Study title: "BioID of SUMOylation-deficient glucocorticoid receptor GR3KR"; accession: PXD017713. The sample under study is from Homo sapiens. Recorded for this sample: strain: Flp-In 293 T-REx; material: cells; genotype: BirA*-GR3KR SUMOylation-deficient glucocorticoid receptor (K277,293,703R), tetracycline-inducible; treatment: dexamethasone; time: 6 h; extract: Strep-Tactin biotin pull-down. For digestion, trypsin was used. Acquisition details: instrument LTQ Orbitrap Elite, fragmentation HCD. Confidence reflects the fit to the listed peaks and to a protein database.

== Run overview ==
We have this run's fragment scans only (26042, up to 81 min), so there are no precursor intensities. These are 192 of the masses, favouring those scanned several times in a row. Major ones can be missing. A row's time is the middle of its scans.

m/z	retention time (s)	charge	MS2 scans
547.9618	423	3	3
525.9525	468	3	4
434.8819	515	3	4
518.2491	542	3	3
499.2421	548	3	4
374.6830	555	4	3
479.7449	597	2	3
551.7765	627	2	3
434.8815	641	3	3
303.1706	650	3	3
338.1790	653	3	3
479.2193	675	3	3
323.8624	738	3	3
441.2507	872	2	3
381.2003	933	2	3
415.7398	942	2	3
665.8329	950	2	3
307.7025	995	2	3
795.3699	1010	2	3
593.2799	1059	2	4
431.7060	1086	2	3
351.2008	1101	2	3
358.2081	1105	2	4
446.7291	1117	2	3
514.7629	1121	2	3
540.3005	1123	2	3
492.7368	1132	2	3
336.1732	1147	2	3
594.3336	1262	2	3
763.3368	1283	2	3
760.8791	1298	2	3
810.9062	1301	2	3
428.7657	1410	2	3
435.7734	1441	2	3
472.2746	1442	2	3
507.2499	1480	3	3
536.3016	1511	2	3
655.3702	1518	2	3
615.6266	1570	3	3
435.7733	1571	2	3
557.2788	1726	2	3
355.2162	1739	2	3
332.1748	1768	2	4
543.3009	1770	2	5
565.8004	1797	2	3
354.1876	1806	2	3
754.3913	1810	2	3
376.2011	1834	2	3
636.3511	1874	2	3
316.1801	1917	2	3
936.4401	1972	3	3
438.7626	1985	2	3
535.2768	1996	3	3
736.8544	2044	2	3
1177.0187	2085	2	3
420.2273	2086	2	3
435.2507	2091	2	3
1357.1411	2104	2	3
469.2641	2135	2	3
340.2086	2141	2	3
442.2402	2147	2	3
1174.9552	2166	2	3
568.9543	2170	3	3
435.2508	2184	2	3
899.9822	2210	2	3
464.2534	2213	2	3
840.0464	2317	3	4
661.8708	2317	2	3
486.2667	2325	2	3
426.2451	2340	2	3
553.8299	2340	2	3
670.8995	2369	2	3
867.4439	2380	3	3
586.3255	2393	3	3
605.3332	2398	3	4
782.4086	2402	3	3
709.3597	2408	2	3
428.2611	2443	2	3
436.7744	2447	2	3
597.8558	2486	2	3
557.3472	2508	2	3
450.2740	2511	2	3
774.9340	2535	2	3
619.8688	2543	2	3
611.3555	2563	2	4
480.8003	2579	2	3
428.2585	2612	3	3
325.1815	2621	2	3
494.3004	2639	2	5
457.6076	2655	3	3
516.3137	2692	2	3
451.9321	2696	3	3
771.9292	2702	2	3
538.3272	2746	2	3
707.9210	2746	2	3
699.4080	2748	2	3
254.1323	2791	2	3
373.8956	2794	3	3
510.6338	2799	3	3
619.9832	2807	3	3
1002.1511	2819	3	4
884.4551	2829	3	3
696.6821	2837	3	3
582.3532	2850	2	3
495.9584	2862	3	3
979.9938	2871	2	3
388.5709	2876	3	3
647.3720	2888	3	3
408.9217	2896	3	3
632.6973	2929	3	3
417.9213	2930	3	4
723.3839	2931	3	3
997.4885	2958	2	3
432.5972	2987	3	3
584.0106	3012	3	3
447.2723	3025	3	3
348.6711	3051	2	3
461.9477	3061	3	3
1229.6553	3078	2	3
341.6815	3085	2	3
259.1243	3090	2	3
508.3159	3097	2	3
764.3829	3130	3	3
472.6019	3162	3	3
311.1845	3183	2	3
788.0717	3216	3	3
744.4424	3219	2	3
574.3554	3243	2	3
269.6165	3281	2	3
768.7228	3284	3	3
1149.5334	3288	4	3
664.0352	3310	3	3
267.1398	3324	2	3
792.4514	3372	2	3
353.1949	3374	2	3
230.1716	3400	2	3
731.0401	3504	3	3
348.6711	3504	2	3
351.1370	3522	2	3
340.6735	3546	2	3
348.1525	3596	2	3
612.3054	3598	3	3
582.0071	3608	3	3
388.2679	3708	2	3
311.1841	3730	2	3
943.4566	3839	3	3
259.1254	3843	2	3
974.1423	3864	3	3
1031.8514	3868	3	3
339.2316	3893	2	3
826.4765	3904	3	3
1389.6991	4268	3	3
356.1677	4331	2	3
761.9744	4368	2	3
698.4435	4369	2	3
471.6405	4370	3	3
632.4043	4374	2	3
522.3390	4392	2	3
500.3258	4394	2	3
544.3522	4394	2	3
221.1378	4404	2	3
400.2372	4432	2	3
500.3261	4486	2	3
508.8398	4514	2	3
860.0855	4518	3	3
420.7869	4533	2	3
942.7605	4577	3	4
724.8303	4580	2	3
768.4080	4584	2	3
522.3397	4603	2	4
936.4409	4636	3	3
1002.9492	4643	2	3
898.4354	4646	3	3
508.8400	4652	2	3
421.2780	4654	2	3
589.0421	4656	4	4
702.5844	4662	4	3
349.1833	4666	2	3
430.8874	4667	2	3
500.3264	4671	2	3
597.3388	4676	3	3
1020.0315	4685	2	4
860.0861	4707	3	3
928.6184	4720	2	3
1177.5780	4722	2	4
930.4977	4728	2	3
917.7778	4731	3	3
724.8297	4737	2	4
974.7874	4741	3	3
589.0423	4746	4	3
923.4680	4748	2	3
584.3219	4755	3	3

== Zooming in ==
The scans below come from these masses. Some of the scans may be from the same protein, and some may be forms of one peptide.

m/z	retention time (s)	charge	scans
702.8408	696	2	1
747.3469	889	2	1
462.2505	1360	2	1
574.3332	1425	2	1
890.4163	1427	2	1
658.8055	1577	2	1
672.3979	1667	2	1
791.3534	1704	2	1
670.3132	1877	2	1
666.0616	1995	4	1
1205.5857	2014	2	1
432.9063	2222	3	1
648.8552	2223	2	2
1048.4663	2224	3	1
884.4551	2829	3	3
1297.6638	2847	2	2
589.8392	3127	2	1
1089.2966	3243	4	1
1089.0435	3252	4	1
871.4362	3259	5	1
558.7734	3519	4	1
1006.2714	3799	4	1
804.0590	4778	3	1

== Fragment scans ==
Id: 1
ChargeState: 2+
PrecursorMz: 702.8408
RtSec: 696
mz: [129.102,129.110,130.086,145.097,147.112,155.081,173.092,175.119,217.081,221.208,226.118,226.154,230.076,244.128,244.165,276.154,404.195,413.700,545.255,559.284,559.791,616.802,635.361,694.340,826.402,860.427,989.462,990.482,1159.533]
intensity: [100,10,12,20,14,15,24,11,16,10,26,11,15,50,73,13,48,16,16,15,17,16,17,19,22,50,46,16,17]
Call: TADKENTLQC(cam)PK
Certainty: very high, 99%
From: Isoform 3 of Ligand-dependent corepressor (LCOR, Q96JN0-3)
Marked peaks: y1 at 147.112 | y2 at 244.165 | y3 at 404.195 | y7 at 860.427 | y8 at 989.462 | y9^2 at 559.284 | y10^2 at 616.802 | b2 at 173.092 | b5 at 545.255 | y1-H2O at 129.102 | y1-NH3 at 130.086 | y2-H2O at 226.154 | b2-H2O at 155.081 | a2 at 145.097 | internal DK at 244.128

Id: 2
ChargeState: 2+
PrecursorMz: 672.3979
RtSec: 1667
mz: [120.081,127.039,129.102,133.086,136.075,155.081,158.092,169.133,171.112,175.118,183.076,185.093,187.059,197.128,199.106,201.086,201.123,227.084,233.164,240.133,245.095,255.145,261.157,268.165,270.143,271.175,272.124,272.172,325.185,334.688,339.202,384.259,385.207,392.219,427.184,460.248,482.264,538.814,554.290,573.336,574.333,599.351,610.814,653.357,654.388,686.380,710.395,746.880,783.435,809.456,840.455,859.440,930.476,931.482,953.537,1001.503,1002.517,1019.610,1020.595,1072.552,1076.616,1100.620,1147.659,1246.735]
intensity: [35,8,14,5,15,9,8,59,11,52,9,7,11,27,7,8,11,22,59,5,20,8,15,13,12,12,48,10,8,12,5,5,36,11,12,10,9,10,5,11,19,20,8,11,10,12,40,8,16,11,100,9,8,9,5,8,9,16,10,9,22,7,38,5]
Call: PVAGPLVHLSTPR
Certainty: high, 90%
From: Methylcrotonoyl-CoA carboxylase subunit alpha, mitochondrial (MCCC1, Q96RQ3)
Marked peaks: y1 at 175.118 | y2 at 272.172 | y4 at 460.248 | y5 at 573.336 | y6 at 710.395 | y7 at 809.456 | y9 at 1019.610 | y10 at 1076.616 | y10^2 at 538.814 | y11 at 1147.659 | y11^2 at 574.333 | y12 at 1246.735 | b2 at 197.128 | b3 at 268.165 | b4 at 325.185 | y1-NH3 at 158.092 | y2-NH3 at 255.145 | a2 at 169.133 | internal AGPL at 339.202

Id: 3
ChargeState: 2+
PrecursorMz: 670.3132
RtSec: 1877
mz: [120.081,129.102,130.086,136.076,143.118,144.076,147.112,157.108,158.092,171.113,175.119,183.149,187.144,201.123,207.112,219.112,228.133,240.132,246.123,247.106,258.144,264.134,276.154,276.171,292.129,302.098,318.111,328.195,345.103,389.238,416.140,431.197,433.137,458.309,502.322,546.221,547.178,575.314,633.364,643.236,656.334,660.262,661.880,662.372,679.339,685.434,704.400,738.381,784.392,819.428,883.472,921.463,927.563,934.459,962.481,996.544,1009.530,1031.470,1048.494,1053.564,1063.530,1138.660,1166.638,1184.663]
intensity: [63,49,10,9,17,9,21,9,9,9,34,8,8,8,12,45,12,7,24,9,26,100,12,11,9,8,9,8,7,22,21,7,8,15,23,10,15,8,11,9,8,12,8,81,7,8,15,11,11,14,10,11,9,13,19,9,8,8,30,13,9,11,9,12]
Call: (cam)-SFNDDAMLIEK
Certainty: moderate, 65%
From: Methylcrotonoyl-CoA carboxylase subunit alpha, mitochondrial (MCCC1, Q96RQ3), if the peptide is right
Marked peaks: y1 at 147.112 | y2 at 276.154 | y3 at 389.238 | y4 at 502.322 | y5 at 633.364 | y6 at 704.400 | y7 at 819.428 | y8 at 934.459 | y9 at 1048.494 | b2 at 292.129 | y1-H2O at 129.102 | y1-NH3 at 130.086 | y2-H2O at 258.144 | y9-NH3 at 1031.470 | a2 at 264.134 | internal DDA at 302.098 | internal DAM at 318.111 | internal NDD at 345.103 | internal NDDA at 416.140 | internal DAML at 431.197 | internal DDAM at 433.137 | immonium F at 120.081

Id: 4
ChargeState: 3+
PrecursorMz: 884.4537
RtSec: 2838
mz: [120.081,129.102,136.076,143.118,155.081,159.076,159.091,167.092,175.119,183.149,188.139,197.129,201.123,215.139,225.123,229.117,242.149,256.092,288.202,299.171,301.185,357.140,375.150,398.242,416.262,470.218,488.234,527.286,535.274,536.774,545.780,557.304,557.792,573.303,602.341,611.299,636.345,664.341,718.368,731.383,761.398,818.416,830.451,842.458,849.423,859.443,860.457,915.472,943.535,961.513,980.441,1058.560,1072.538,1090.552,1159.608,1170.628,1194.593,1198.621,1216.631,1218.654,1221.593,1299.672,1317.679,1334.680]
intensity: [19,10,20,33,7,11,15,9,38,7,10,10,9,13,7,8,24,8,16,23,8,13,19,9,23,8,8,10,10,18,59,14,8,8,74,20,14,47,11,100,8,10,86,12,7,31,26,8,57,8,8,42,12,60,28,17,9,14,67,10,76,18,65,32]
Call: (cam)-LQVEHPVTEMITGTDLVEWQLR
Certainty: low, 40%
Other candidates: LQVEH(cam)PVTEMITGTDLVEWQLR (very low, 15%); LQVE(cam)HPVTEMITGTDLVEWQLR (very low, 5%)
From: Methylcrotonoyl-CoA carboxylase subunit alpha, mitochondrial (MCCC1, Q96RQ3), if the peptide is right
Marked peaks (first sequence): y1 at 175.119 | y2 at 288.202 | y3 at 416.262 | y4 at 602.341 | y5 at 731.383 | y6 at 830.451 | y7 at 943.535 | y8 at 1058.560 | y9 at 1159.608 | y10 at 1216.631 | y11 at 1317.679 | b2 at 299.171 | b3 at 398.242 | b4 at 527.286 | b5 at 664.341 | b6 at 761.398 | b7 at 860.457 | b8 at 961.513 | b9 at 1090.552 | b9^2 at 545.780 | b10 at 1221.593 | b10^2 at 611.299 | b11 at 1334.680 | b12^2 at 718.368 | y10-H2O at 1198.621 | y11-H2O at 1299.672 | b7-H2O at 842.458 | b9-H2O at 1072.538 | b9-H2O^2 at 536.774 | a1 at 143.118 | a5 at 636.345 | internal TG at 159.076 | internal PV at 197.129 | internal VT at 201.123 | internal IT at 215.139 | internal VE at 229.117 | internal QL at 242.149 | internal TGTD at 375.150 | immonium W at 159.091

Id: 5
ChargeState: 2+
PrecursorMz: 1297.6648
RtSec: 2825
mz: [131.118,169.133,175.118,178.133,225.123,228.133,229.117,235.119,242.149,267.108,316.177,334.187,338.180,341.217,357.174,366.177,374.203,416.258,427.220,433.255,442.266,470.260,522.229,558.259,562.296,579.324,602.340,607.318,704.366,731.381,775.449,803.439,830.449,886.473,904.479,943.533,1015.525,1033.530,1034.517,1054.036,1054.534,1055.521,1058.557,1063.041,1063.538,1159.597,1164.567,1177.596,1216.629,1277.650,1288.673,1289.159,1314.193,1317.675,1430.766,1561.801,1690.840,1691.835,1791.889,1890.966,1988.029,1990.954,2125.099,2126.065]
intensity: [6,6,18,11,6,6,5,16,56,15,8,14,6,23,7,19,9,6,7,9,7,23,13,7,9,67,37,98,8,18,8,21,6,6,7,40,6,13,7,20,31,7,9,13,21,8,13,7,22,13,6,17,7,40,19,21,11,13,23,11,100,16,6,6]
Call: LQVEHPVTEMITGTDLVEWQLR
Certainty: very high, 99%
From: Methylcrotonoyl-CoA carboxylase subunit alpha, mitochondrial (MCCC1, Q96RQ3)
Marked peaks: y1 at 175.118 | y3 at 416.258 | y4 at 602.340 | y5 at 731.381 | y6 at 830.449 | y7 at 943.533 | y8 at 1058.557 | y9 at 1159.597 | y10 at 1216.629 | y11 at 1317.675 | y12 at 1430.766 | y13 at 1561.801 | y14 at 1690.840 | y15 at 1791.889 | y16 at 1890.966 | y18^2 at 1063.041 | b2 at 242.149 | b3 at 341.217 | b4 at 470.260 | b5 at 607.318 | b6 at 704.366 | b7 at 803.439 | b8 at 904.479 | b9 at 1033.530 | b10 at 1164.567 | b11 at 1277.650 | y18-H2O^2 at 1054.036 | y18-NH3^2 at 1054.534 | b2-NH3 at 225.123 | b8-H2O at 886.473 | b9-H2O at 1015.525 | a4 at 442.266 | a5 at 579.324 | a7 at 775.449 | parent-NH3^2 at 1289.159 | internal QV at 228.133 | internal VE at 229.117 | internal HP at 235.119 | internal EH at 267.108 | internal HPV at 334.187 | internal QVE at 357.174 | internal VEH at 366.177 | internal PVTE at 427.220 | internal PVTEM at 558.259 | y18^2 iso1 at 1063.538 | y14 iso1 at 1691.835

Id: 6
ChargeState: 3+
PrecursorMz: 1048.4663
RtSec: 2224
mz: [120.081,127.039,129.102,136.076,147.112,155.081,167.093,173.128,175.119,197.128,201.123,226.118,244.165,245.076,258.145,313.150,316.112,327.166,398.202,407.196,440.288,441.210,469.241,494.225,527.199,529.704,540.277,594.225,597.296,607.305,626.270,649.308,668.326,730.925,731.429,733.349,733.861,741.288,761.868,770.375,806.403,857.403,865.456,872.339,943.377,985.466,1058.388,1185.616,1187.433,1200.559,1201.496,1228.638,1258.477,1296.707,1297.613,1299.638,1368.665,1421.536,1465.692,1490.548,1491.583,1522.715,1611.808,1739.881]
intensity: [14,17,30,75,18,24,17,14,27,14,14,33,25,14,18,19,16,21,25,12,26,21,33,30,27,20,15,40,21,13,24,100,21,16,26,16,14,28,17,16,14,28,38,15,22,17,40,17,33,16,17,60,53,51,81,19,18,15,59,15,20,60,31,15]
Call: NSMH(cam)VDMADEAYSIGPAPSQQSYLSMEK
Certainty: low, 50%
Other candidates: (cam)-NSMHVDMADEAYSIGPAPSQQSYLSMEK (very low, 15%); NSM(cam)HVDMADEAYSIGPAPSQQSYLSMEK (very low, 5%)
From: Methylcrotonoyl-CoA carboxylase subunit alpha, mitochondrial (MCCC1, Q96RQ3), if the peptide is right
Marked peaks (first sequence): y1 at 147.112 | y3 at 407.196 | y4 at 494.225 | y5 at 607.305 | y6 at 770.375 | y7 at 857.403 | y8 at 985.466 | y10 at 1200.559 | y11 at 1297.613 | y11^2 at 649.308 | y12 at 1368.665 | y13 at 1465.692 | y13^2 at 733.349 | y14 at 1522.715 | y14^2 at 761.868 | b4 at 527.199 | b5 at 626.270 | b6 at 741.288 | b7 at 872.339 | b8 at 943.377 | b9 at 1058.388 | b9^2 at 529.704 | b10 at 1187.433 | b10^2 at 594.225 | b11 at 1258.477 | b12 at 1421.536 | y1-H2O at 129.102 | y2-H2O at 258.145 | b13-H2O at 1490.548 | internal GP at 155.081 | internal SI-CO at 173.128 | internal SI at 201.123 | internal GPA at 226.118 | internal DE at 245.076 | internal PSQ at 313.150 | internal ADE at 316.112 | internal PSQQ at 441.210 | immonium Y at 136.076

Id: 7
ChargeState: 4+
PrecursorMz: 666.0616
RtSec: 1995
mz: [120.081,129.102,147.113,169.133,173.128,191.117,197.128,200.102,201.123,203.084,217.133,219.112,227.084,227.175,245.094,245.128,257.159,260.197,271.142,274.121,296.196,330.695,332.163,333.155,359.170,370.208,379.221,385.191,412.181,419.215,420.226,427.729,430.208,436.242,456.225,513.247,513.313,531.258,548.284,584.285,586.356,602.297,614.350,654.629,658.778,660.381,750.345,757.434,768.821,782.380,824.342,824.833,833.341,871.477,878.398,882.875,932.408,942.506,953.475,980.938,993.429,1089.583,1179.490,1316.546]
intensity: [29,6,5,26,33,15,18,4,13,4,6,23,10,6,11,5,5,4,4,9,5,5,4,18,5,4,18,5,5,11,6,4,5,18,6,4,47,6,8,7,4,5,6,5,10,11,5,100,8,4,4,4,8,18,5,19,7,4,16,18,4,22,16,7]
Call: SIMAAAGVPVVEGYHGEDQSDQC(cam)LK
Certainty: very high, 99%
From: Methylcrotonoyl-CoA carboxylase subunit alpha, mitochondrial (MCCC1, Q96RQ3)
Marked peaks: y1 at 147.113 | y2 at 260.197 | y3 at 420.226 | y4 at 548.284 | y6 at 750.345 | y7 at 878.398 | y8 at 993.429 | y10 at 1179.490 | y11 at 1316.546 | y11^2 at 658.778 | y13^2 at 768.821 | y14^2 at 833.341 | y15^2 at 882.875 | y16^2 at 932.408 | y17^2 at 980.938 | b2 at 201.123 | b3 at 332.163 | b7 at 602.297 | y1-H2O at 129.102 | y4-NH3 at 531.258 | y14-H2O^2 at 824.342 | y14-NH3^2 at 824.833 | b4-H2O at 385.191 | b5-H2O at 456.225 | b7-H2O at 584.285 | a2 at 173.128 | internal AAG at 200.102 | internal AAAG at 271.142 | internal MAA at 274.121 | internal VPV at 296.196

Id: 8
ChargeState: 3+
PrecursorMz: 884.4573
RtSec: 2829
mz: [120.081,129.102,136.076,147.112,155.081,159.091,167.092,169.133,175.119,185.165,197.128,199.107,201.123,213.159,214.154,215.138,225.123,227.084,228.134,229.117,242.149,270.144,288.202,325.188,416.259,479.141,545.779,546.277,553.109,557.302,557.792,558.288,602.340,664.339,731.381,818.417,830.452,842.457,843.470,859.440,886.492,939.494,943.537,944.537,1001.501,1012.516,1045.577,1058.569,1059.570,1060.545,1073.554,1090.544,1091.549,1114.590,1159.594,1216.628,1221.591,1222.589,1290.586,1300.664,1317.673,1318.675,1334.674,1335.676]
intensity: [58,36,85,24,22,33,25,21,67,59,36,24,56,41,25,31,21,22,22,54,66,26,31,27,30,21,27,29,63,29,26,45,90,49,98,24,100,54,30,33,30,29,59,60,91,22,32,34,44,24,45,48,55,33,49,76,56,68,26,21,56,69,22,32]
Against scan 5, this peptide measures about 57.04 Da heavier. Recurring here: that scan's y3, y4, y5, y6, y7, y8, y10 and y11. Shifted by that mass, divided by the ion's charge: scan 5's b5 to 664.339, b9 to 1090.544, b10 to 1221.591, b11 to 1334.674, y18^2 to 1091.549.
Call: LQVEH(cam)PVTEMITGTDLVEWQLR
Certainty: high, 85%
From: Methylcrotonoyl-CoA carboxylase subunit alpha, mitochondrial (MCCC1, Q96RQ3)
Marked peaks: y1 at 175.119 | y2 at 288.202 | y3 at 416.259 | y4 at 602.340 | y5 at 731.381 | y6 at 830.452 | y7 at 943.537 | y8 at 1058.569 | y10 at 1216.628 | y11 at 1317.673 | y18^2 at 1091.549 | b2 at 242.149 | b5 at 664.339 | b9 at 1090.544 | b9^2 at 545.779 | b10 at 1221.591 | b11 at 1334.674 | b2-NH3 at 225.123 | b7-H2O at 842.457 | a2 at 214.154 | internal PV-CO at 169.133 | internal LV-CO at 185.165 | internal PV at 197.128 | internal VT at 201.123 | internal LV at 213.159 | internal IT at 215.138 | internal QV at 228.134 | internal VE at 229.117 | immonium W at 159.091 | b9^2 iso1 at 546.277 | y7 iso1 at 944.537 | y8 iso1 at 1059.570 | b10 iso1 at 1222.589 | y11 iso1 at 1318.675 | b11 iso1 at 1335.676

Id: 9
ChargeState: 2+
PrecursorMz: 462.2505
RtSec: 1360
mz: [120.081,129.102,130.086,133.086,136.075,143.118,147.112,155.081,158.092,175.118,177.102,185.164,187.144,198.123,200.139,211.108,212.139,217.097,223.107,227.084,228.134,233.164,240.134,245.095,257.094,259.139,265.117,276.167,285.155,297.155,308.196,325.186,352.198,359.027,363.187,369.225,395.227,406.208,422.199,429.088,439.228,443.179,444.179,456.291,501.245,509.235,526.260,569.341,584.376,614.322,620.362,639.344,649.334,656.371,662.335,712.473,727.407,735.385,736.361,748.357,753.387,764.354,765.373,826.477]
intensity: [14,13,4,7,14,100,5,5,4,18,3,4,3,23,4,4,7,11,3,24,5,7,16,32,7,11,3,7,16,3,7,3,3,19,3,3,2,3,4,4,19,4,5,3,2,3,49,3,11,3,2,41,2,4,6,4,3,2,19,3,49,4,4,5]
Call: (cam)-LNISYTR
Certainty: high, 90%
From: Methylcrotonoyl-CoA carboxylase subunit alpha, mitochondrial (MCCC1, Q96RQ3)
Marked peaks: y1 at 175.118 | y2 at 276.167 | y3 at 439.228 | y4 at 526.260 | y5 at 639.344 | y6 at 753.387 | b2 at 285.155 | y1-NH3 at 158.092 | y2-NH3 at 259.139 | y3-NH3 at 422.199 | y4-NH3 at 509.235 | y6-NH3 at 736.361 | a1 at 143.118 | internal NI-CO at 200.139 | internal NI at 228.134 | internal YT at 265.117 | immonium Y at 136.075

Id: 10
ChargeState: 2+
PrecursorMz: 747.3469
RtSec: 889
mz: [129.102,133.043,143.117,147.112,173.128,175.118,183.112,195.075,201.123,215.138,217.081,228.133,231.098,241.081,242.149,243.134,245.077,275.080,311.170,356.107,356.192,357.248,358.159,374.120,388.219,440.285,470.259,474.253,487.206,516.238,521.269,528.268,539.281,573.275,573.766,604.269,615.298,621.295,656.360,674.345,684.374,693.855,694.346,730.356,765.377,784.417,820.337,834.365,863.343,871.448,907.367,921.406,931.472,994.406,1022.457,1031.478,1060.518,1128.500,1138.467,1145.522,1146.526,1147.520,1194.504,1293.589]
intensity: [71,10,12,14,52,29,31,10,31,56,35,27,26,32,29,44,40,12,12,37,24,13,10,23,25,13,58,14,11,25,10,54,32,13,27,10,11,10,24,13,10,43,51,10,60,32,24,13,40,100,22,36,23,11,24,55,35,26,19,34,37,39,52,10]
Call: VTVGDTSC(cam)TGQGPSK
Certainty: very high, 99%
From: RISC-loading complex subunit TARBP2 (TARBP2, Q15633)
Marked peaks: y1 at 147.112 | y4 at 388.219 | y7 at 674.345 | y8 at 834.365 | y10 at 1022.457 | y12 at 1194.504 | y13 at 1293.589 | b2 at 201.123 | b9 at 921.406 | y1-H2O at 129.102 | b2-H2O at 183.112 | a2 at 173.128 | immonium C(cam) at 133.043

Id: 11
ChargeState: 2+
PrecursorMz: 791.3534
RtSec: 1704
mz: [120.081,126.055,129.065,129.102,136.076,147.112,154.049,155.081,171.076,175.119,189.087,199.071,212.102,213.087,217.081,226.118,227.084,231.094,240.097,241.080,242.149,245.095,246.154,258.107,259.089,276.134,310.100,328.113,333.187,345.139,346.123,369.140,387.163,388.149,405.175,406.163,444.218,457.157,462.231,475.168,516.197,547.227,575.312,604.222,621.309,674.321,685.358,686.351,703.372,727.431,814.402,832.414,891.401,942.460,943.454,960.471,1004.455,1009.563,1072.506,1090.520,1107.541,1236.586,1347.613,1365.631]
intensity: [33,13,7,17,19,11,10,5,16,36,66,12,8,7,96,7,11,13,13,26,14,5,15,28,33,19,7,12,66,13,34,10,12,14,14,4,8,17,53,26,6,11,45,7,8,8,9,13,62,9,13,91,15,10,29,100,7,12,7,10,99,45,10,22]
Call: SEQ(deam)EFQEQLESAR
Certainty: very high, 99%
From: Methylcrotonoyl-CoA carboxylase subunit alpha, mitochondrial (MCCC1, Q96RQ3)
Marked peaks: y1 at 175.119 | y2 at 246.154 | y3 at 333.187 | y4 at 462.231 | y5 at 575.312 | y6 at 703.372 | y7 at 832.414 | y8 at 960.471 | y9 at 1107.541 | y10 at 1236.586 | y11 at 1365.631 | b2 at 217.081 | b3 at 346.123 | b4 at 475.168 | y4-H2O at 444.218 | y6-H2O at 685.358 | y6-NH3 at 686.351 | y7-H2O at 814.402 | y8-H2O at 942.460 | y8-NH3 at 943.454 | y9-NH3 at 1090.520 | y11-H2O at 1347.613 | b2-H2O at 199.071 | b3-H2O at 328.113 | b4-H2O at 457.157 | b5-H2O at 604.222 | a2 at 189.087 | internal QE-H2O at 240.097 | internal QL at 242.149 | internal QE at 258.107 | internal FQ at 276.134 | internal EFQ-H2O at 387.163 | internal Q(deam)EF-H2O at 388.149 | internal EFQ at 405.175 | internal Q(deam)EF at 406.163 | immonium F at 120.081

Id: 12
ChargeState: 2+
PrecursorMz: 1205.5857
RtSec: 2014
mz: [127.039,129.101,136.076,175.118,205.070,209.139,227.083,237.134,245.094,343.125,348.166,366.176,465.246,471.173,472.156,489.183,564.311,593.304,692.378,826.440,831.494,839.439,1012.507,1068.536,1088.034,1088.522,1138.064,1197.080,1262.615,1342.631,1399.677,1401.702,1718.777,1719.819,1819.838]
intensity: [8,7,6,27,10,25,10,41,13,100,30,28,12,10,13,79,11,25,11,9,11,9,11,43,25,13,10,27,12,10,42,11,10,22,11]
Call: HVEVQVFGDHH(cam)GNAVYLFER
Certainty: moderate, 70%
From: Methylcrotonoyl-CoA carboxylase subunit alpha, mitochondrial (MCCC1, Q96RQ3), if the peptide is right
Marked peaks: y1 at 175.118 | y4 at 564.311 | y6 at 826.440 | y9 at 1068.536 | y10 at 1262.615 | y14 at 1718.777 | b2 at 237.134 | b3 at 366.176 | b4 at 465.246 | b5 at 593.304 | b6 at 692.378 | b7 at 839.439 | b11 at 1342.631 | b12 at 1399.677 | b3-H2O at 348.166 | a2 at 209.139 | parent-NH3^2 at 1197.080 | immonium Y at 136.076

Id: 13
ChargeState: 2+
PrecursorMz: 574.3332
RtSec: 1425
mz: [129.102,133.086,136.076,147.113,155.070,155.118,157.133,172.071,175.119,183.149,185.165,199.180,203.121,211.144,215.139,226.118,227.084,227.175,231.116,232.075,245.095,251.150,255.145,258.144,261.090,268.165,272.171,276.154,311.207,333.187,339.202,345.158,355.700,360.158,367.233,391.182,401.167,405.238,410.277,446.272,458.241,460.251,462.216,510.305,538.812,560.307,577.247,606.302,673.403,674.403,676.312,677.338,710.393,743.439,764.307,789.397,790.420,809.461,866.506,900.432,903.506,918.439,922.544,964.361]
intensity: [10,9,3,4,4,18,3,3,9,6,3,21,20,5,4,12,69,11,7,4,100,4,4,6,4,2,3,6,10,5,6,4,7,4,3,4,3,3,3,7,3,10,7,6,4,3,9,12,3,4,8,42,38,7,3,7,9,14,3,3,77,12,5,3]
Relative to scan 2, this peptide measures about 196.13 Da lighter. Shared peaks include scan 2's y1, y2, y4, y6, y7 and y10^2.
Call: AGPLVHLSTPR
Certainty: very high, 99%
From: Methylcrotonoyl-CoA carboxylase subunit alpha, mitochondrial (MCCC1, Q96RQ3)
Marked peaks: y1 at 175.119 | y2 at 272.171 | y4 at 460.251 | y6 at 710.393 | y6^2 at 355.700 | y7 at 809.461 | y7^2 at 405.238 | y8 at 922.544 | y9^2 at 510.305 | y10^2 at 538.812 | b3 at 226.118 | b4 at 339.202 | y2-NH3 at 255.145 | a4 at 311.207

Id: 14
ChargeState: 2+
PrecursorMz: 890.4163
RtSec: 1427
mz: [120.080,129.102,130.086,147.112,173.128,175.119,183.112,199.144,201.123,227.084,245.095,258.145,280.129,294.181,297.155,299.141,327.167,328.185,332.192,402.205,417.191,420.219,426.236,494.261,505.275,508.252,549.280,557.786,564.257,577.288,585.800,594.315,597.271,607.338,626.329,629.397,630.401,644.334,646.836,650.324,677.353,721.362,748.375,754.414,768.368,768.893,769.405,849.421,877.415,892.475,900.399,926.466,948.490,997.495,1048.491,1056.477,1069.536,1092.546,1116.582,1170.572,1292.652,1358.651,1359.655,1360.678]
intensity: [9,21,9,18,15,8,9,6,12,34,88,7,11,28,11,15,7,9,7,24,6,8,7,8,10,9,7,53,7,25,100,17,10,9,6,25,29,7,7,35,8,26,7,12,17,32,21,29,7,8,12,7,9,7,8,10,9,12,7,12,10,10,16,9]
Call: not identified

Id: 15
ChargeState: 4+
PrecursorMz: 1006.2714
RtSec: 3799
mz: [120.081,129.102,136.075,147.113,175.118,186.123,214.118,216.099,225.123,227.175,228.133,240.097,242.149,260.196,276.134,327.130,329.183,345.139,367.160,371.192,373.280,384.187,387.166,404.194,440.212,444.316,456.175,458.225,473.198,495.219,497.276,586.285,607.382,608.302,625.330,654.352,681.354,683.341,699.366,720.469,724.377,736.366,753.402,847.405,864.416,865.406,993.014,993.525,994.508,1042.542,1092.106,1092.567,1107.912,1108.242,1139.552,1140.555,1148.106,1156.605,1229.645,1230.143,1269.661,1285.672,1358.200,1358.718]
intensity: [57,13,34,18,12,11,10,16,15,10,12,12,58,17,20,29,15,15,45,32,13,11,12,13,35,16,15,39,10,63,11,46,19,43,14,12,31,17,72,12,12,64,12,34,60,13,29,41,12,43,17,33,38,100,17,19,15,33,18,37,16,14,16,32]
Call: LQESQLPGPDQLQQFQ(deam)VVC(cam)ETEEDKFLLLYALLK isolated at M+1
Certainty: moderate, 65%
Other candidates: LQESQLPGPDQLQQFQVVC(cam)ETEEDKFLLLYALLK isolated at M+2 (very low, 15%)
From: Probable ATP-dependent RNA helicase DDX56 (DDX56, Q9NY93), if the peptide is right
Marked peaks (first sequence): y1 at 147.113 | y2 at 260.196 | y3 at 373.280 | y4 at 444.316 | y5 at 607.382 | y6 at 720.469 | y16^2 at 993.014 | y17^2 at 1042.542 | y19^2 at 1156.605 | y20^2 at 1230.143 | y22^2 at 1358.200 | y28^3 at 1108.242 | b2 at 242.149 | b3 at 371.192 | b4 at 458.225 | b5 at 586.285 | b6 at 699.366 | y1-H2O at 129.102 | y19-NH3^2 at 1148.106 | b2-NH3 at 225.123 | b4-H2O at 440.212 | b6-H2O at 681.354 | internal SQ at 216.099 | internal LL at 227.175 | internal QF at 276.134 | internal QES-H2O at 327.130 | internal SQL at 329.183 | internal QES at 345.139 | internal PGPD at 367.160 | internal QQF at 404.194 | internal QESQ at 473.198 | internal PGPDQ at 495.219 | internal PGPDQL at 608.302 | immonium F at 120.081 | immonium Y at 136.075

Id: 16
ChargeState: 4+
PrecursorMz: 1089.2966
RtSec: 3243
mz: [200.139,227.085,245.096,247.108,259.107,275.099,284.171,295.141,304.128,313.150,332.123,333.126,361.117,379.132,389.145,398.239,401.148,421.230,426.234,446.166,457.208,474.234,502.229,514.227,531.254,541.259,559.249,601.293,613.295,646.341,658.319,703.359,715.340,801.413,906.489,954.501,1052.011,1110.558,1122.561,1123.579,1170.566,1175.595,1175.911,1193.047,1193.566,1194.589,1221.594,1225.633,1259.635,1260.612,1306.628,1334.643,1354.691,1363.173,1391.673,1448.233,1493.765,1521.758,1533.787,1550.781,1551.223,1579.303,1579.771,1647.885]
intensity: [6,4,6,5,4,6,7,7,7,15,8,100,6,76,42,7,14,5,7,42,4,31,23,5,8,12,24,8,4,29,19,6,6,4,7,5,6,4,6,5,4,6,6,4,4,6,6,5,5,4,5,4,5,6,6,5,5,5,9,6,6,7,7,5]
Call: QYNIVGLHTNIDFLLNLSGHPEFEAGNVHTDFIPQHHK isolated at M+2
Certainty: low, 40%
Other candidates: QYNIVGLHTNIDFLLN(deam)LSGHPEFEAGNVHTDFIPQHHK isolated at M+1 (very low, 10%); QYNIVGLHTNIDFLLNLSGHPEFEAGN(deam)VHTDFIPQHHK isolated at M+1 (very low, 10%)
From: Methylcrotonoyl-CoA carboxylase subunit alpha, mitochondrial (MCCC1, Q96RQ3), if the peptide is right
Marked peaks (first sequence): y2 at 284.171 | y3 at 421.230 | y5 at 646.341 | y7 at 906.489 | y9 at 1122.561 | y10 at 1259.635 | y18^2 at 1052.011 | b2-NH3 at 275.099 | b3-NH3 at 389.145 | b4-NH3 at 502.229 | b5-NH3 at 601.293 | b6-NH3 at 658.319

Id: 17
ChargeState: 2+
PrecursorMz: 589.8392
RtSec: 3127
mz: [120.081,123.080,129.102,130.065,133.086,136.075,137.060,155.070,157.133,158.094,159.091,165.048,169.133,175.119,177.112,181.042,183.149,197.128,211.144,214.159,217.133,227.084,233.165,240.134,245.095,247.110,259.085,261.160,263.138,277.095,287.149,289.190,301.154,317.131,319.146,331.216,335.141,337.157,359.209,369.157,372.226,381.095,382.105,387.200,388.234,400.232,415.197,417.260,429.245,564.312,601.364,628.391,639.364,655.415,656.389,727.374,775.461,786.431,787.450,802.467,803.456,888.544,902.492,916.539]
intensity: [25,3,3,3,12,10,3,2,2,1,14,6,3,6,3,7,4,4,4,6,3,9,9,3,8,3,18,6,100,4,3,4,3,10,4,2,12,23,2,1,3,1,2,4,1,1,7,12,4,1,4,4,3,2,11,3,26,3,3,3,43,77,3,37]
Call: LFRPAAFLPF
Certainty: very high, 98%
From: Sideroflexin-4 (SFXN4, Q6P4A7)
Marked peaks: y2 at 263.138 | b2 at 261.160 | b3 at 417.260 | b6 at 656.389 | b7 at 803.456 | b8 at 916.539 | b3-NH3 at 400.232 | b6-NH3 at 639.364 | b7-NH3 at 786.431 | a2 at 233.165 | a6 at 628.391 | a7 at 775.461 | a8 at 888.544 | internal LP-CO at 183.149 | internal LP at 211.144 | internal PAA at 240.134 | internal PAAF at 387.200 | immonium F at 120.081

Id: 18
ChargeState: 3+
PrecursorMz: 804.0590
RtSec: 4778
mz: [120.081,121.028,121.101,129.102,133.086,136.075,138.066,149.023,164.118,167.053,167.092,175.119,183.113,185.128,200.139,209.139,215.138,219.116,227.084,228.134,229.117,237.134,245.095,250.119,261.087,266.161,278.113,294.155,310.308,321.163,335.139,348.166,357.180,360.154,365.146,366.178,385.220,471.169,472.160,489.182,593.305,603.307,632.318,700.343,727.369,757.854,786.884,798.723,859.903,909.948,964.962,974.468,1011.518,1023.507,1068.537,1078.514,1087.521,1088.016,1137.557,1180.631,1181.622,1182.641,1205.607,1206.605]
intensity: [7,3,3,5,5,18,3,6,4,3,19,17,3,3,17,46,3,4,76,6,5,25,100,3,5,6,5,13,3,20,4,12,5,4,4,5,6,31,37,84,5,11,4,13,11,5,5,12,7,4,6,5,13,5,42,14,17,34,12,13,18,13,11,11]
Call: HVEVQVFGDH(cam)HGNAVYLFER
Certainty: moderate, 75%
From: Methylcrotonoyl-CoA carboxylase subunit alpha, mitochondrial (MCCC1, Q96RQ3), if the peptide is right
Marked peaks: y1 at 175.119 | y5 at 727.369 | y8 at 1011.518 | y9 at 1068.537 | y10 at 1205.607 | y10^2 at 603.307 | y12^2 at 757.854 | y14^2 at 859.903 | y18^2 at 1087.521 | b2 at 237.134 | b3 at 366.178 | b5 at 593.305 | b12^2 at 700.343 | y16-NH3^2 at 964.962 | y18-H2O^2 at 1078.514 | b3-H2O at 348.166 | a2 at 209.139 | immonium F at 120.081 | immonium Y at 136.075 | y18^2 iso1 at 1088.016 | y10 iso1 at 1206.605

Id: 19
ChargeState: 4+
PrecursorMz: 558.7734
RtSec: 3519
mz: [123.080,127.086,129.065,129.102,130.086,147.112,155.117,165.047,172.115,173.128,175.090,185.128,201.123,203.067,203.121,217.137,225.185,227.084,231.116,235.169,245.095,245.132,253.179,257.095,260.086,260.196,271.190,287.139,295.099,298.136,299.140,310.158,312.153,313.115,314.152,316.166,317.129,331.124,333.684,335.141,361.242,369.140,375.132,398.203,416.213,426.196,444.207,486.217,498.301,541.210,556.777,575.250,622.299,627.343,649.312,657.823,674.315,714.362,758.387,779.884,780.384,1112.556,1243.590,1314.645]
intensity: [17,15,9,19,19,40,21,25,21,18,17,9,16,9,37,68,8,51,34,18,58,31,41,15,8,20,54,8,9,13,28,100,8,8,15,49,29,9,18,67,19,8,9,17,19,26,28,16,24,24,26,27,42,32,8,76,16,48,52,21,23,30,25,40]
Call: AGDSLMVMIAMK(bio)MEHTIK
Certainty: high, 90%
From: Methylcrotonoyl-CoA carboxylase subunit alpha, mitochondrial (MCCC1, Q96RQ3)
Marked peaks: y1 at 147.112 | y2 at 260.196 | y3 at 361.242 | y4 at 498.301 | y5 at 627.343 | y6 at 758.387 | y7 at 1112.556 | y7^2 at 556.777 | y8 at 1243.590 | y8^2 at 622.299 | y9 at 1314.645 | y9^2 at 657.823 | y10^2 at 714.362 | y11^2 at 779.884 | b2 at 129.065 | b4 at 331.124 | b5 at 444.207 | b6 at 575.250 | b7 at 674.315 | y1-H2O at 129.102 | y1-NH3 at 130.086 | y9-NH3^2 at 649.312 | b4-H2O at 313.115 | b5-H2O at 426.196 | a5 at 416.213 | internal GDS at 260.086 | internal MIA at 316.166 | y11^2 iso1 at 780.384

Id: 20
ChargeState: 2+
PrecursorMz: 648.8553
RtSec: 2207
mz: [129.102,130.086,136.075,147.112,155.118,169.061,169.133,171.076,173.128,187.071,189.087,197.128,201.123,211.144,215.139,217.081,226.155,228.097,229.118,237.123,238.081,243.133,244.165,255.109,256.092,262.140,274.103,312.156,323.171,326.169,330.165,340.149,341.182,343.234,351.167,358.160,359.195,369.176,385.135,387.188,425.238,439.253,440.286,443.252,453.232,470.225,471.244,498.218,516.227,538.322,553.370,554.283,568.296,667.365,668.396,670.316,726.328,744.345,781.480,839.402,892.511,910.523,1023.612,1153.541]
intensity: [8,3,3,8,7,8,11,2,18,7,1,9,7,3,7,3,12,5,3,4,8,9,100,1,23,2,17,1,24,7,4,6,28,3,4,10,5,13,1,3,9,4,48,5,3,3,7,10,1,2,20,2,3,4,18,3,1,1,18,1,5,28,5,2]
Call: EGSIEIDIPVPK
Certainty: very high, 99%
From: Methylcrotonoyl-CoA carboxylase subunit alpha, mitochondrial (MCCC1, Q96RQ3)
Marked peaks: y1 at 147.112 | y2 at 244.165 | y3 at 343.234 | y4 at 440.286 | y5 at 553.370 | y6 at 668.396 | y7 at 781.480 | y8 at 910.523 | y9 at 1023.612 | b2 at 187.071 | b3 at 274.103 | b4 at 387.188 | b5 at 516.227 | b7 at 744.345 | y1-H2O at 129.102 | y1-NH3 at 130.086 | y2-H2O at 226.155 | y8-H2O at 892.511 | b2-H2O at 169.061 | b3-H2O at 256.092 | b4-H2O at 369.176 | b5-H2O at 498.218 | b7-H2O at 726.328 | internal PV-CO at 169.133 | internal SI-CO at 173.128 | internal PV at 197.128 | internal SI at 201.123 | internal IP at 211.144 | internal IE-CO at 215.139 | internal ID at 229.118 | internal IE at 243.133 | internal SIE-H2O at 312.156 | internal DIP at 326.169 | internal SIE at 330.165 | internal EID-H2O at 340.149 | internal EID at 358.160 | internal DIPV at 425.238 | internal IDIP at 439.253 | internal SIEI at 443.252 | internal IEID at 471.244

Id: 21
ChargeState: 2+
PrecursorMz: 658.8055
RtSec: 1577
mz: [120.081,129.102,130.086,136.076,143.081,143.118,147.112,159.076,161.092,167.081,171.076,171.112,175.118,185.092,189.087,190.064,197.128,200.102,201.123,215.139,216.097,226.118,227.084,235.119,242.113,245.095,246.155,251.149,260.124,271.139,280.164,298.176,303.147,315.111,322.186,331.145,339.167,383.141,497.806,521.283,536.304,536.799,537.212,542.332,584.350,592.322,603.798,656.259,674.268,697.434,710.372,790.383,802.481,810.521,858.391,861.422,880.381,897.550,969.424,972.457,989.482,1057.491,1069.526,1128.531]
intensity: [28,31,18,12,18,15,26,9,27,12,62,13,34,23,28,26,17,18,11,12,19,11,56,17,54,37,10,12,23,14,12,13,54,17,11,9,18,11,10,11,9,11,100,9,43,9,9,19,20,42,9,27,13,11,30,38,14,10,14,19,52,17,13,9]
Call: TSAAQAIHPGC(cam)GF
Certainty: very high, 99%
From: Methylcrotonoyl-CoA carboxylase subunit alpha, mitochondrial (MCCC1, Q96RQ3)
Marked peaks: y3 at 383.141 | y5 at 537.212 | y6 at 674.268 | y8 at 858.391 | y10 at 1057.491 | y11 at 1128.531 | b2 at 189.087 | b3 at 260.124 | y9-NH3 at 969.424 | b2-H2O at 171.076 | b3-H2O at 242.113 | a2 at 161.092 | internal AAQ at 271.139 | internal PGC(cam) at 315.111 | internal AIH at 322.186 | immonium F at 120.081

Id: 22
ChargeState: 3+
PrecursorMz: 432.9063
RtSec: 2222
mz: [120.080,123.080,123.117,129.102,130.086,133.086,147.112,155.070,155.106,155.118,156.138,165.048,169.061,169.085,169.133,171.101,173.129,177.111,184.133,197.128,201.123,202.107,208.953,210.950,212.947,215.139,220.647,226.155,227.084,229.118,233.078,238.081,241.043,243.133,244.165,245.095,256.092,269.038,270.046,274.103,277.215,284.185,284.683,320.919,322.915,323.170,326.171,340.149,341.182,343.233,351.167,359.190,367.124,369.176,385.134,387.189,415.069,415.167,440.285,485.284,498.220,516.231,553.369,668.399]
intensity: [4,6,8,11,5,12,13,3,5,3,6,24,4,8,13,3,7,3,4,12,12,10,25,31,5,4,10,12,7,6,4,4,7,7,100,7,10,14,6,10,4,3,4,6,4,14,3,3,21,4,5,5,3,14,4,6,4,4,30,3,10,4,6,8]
Same neutral mass as scan 20, in a different charge state and at about the same time. Recurring here: that scan's b4, b5, y1, y2, y3, y4, y5 and y6.
Call: EGSIEIDIPVPK
Certainty: very high, 99%
From: Methylcrotonoyl-CoA carboxylase subunit alpha, mitochondrial (MCCC1, Q96RQ3)
Marked peaks: y1 at 147.112 | y2 at 244.165 | y3 at 343.233 | y4 at 440.285 | y4^2 at 220.647 | y5 at 553.369 | y6 at 668.399 | b3 at 274.103 | b4 at 387.189 | b5 at 516.231 | y1-H2O at 129.102 | y1-NH3 at 130.086 | y2-H2O at 226.155 | b2-H2O at 169.061 | b3-H2O at 256.092 | b4-H2O at 369.176 | b5-H2O at 498.220 | a4 at 359.190 | internal DIP at 326.171

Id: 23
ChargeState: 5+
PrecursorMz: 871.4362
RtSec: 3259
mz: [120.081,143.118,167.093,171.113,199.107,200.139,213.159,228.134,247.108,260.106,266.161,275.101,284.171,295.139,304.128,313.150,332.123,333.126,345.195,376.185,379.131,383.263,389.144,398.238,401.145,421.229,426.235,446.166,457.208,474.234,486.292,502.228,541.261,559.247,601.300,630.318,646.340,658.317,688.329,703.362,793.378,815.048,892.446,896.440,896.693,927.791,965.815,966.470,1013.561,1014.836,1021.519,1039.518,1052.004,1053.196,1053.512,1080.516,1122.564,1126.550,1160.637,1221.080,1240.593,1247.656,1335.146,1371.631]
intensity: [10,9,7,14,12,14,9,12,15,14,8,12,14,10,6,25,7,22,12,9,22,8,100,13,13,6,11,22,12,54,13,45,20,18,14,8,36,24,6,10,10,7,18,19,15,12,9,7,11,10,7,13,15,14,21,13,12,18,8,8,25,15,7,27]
Call: QYNIVGLHTNIDFLLNLSGHPEFEAGNVHTDFIPQHHK isolated at M+1
Certainty: very low, 25%
Other candidates: QYNIVGLHTNIDFLLN(deam)LSGHPEFEAGNVHTDFIPQHHK (very low, 10%); QYNIVGLHTN(deam)IDFLLNLSGHPEFEAGNVHTDFIPQHHK (very low, 10%); Q(deam)YNIVGLHTNIDFLLNLSGHPEFEAGNVHTDFIPQHHK (very low, 5%)
From: Methylcrotonoyl-CoA carboxylase subunit alpha, mitochondrial (MCCC1, Q96RQ3), if the peptide is right
Marked peaks (first sequence): y2 at 284.171 | y3 at 421.229 | y5 at 646.340 | y8 at 1021.519 | y9 at 1122.564 | y10^2 at 630.318 | y18^2 at 1052.004 | y2-H2O at 266.161 | y22-NH3^2 at 1240.593 | b2-NH3 at 275.101 | b3-NH3 at 389.144 | b4-NH3 at 502.228 | b5-NH3 at 601.300 | b6-NH3 at 658.317 | internal IDF at 376.185 | internal IVGL at 383.263 | immonium F at 120.081

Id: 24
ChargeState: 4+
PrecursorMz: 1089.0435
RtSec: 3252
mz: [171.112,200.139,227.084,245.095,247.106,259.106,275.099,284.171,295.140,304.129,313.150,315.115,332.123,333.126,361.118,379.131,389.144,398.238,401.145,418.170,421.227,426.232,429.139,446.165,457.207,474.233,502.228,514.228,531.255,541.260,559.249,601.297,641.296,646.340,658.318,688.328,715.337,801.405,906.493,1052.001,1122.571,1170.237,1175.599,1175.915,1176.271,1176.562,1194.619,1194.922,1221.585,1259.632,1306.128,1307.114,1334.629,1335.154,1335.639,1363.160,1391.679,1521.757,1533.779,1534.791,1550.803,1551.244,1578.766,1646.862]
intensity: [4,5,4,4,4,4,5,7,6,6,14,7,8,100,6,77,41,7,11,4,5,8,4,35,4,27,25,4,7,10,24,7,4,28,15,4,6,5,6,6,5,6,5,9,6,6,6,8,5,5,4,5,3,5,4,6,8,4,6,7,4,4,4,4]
Call: QYNIVGLHTNIDFLLNLSGHPEFEAGNVHTDFIPQHHK isolated at M+1
Certainty: very low, 25%
Other candidates: QYNIVGLHTNIDFLLN(deam)LSGHPEFEAGNVHTDFIPQHHK (very low, 15%); QYNIVGLHTN(deam)IDFLLNLSGHPEFEAGNVHTDFIPQHHK (very low, 10%)
From: Methylcrotonoyl-CoA carboxylase subunit alpha, mitochondrial (MCCC1, Q96RQ3), if the peptide is right
Marked peaks (first sequence): y2 at 284.171 | y3 at 421.227 | y5 at 646.340 | y7 at 906.493 | y9 at 1122.571 | y10 at 1259.632 | y18^2 at 1052.001 | y23^2 at 1306.128 | b2-NH3 at 275.099 | b3-NH3 at 389.144 | b4-NH3 at 502.228 | b5-NH3 at 601.297 | b6-NH3 at 658.318

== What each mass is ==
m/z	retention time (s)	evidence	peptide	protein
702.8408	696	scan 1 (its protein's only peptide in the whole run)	TADKENTLQC(cam)PK	LCOR (rests on one peptide)
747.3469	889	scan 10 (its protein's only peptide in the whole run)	VTVGDTSC(cam)TGQGPSK	TARBP2 (rests on one peptide)
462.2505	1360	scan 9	(cam)-LNISYTR	MCCC1
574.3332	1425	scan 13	AGPLVHLSTPR	MCCC1
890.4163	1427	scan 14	not assigned	-
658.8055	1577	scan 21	TSAAQAIHPGC(cam)GF	MCCC1
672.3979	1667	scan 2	PVAGPLVHLSTPR	MCCC1
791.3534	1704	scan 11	SEQ(deam)EFQEQLESAR	MCCC1
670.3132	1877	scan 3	(cam)-SFNDDAMLIEK (uncertain)	MCCC1, if the peptide is right
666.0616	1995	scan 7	SIMAAAGVPVVEGYHGEDQSDQC(cam)LK	MCCC1
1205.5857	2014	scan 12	HVEVQVFGDHH(cam)GNAVYLFER (uncertain)	MCCC1, if the peptide is right
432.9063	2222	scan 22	EGSIEIDIPVPK	MCCC1
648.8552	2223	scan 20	EGSIEIDIPVPK	MCCC1
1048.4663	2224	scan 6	NSMH(cam)VDMADEAYSIGPAPSQQSYLSMEK (only a guess)	MCCC1, if the peptide is right
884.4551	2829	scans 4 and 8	LQVEH(cam)PVTEMITGTDLVEWQLR	MCCC1
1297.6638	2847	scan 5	LQVEHPVTEMITGTDLVEWQLR	MCCC1
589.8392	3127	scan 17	LFRPAAFLPF	SFXN4
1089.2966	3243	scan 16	QYNIVGLHTNIDFLLNLSGHPEFEAGNVHTDFIPQHHK isolated at M+2 (only a guess)	MCCC1, if the peptide is right
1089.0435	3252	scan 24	QYNIVGLHTNIDFLLNLSGHPEFEAGNVHTDFIPQHHK isolated at M+1 (only a guess)	MCCC1, if the peptide is right
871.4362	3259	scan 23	QYNIVGLHTNIDFLLNLSGHPEFEAGNVHTDFIPQHHK isolated at M+1 (only a guess)	MCCC1, if the peptide is right
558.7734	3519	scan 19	AGDSLMVMIAMK(bio)MEHTIK	MCCC1
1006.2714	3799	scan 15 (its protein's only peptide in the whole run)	LQESQLPGPDQLQQFQ(deam)VVC(cam)ETEEDKFLLLYALLK isolated at M+1 (uncertain)	DDX56, if the peptide is right (rests on one peptide)
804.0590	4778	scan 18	HVEVQVFGDH(cam)HGNAVYLFER (uncertain)	MCCC1, if the peptide is right

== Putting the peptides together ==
- Scans 2, 5, 7, 8, 9, 11, 13, 19, 20, 21 and 22: 9 peptides of Methylcrotonoyl-CoA carboxylase subunit alpha, mitochondrial (MCCC1, Q96RQ3). These scans cover residues 119-131, 168-192, 220-232, 340-361, 397-409, 545-551, 624-635 and 670-687 of its 725 residues. Scans 3, 4, 6, 12, 16, 18, 23 and 24 may belong here too.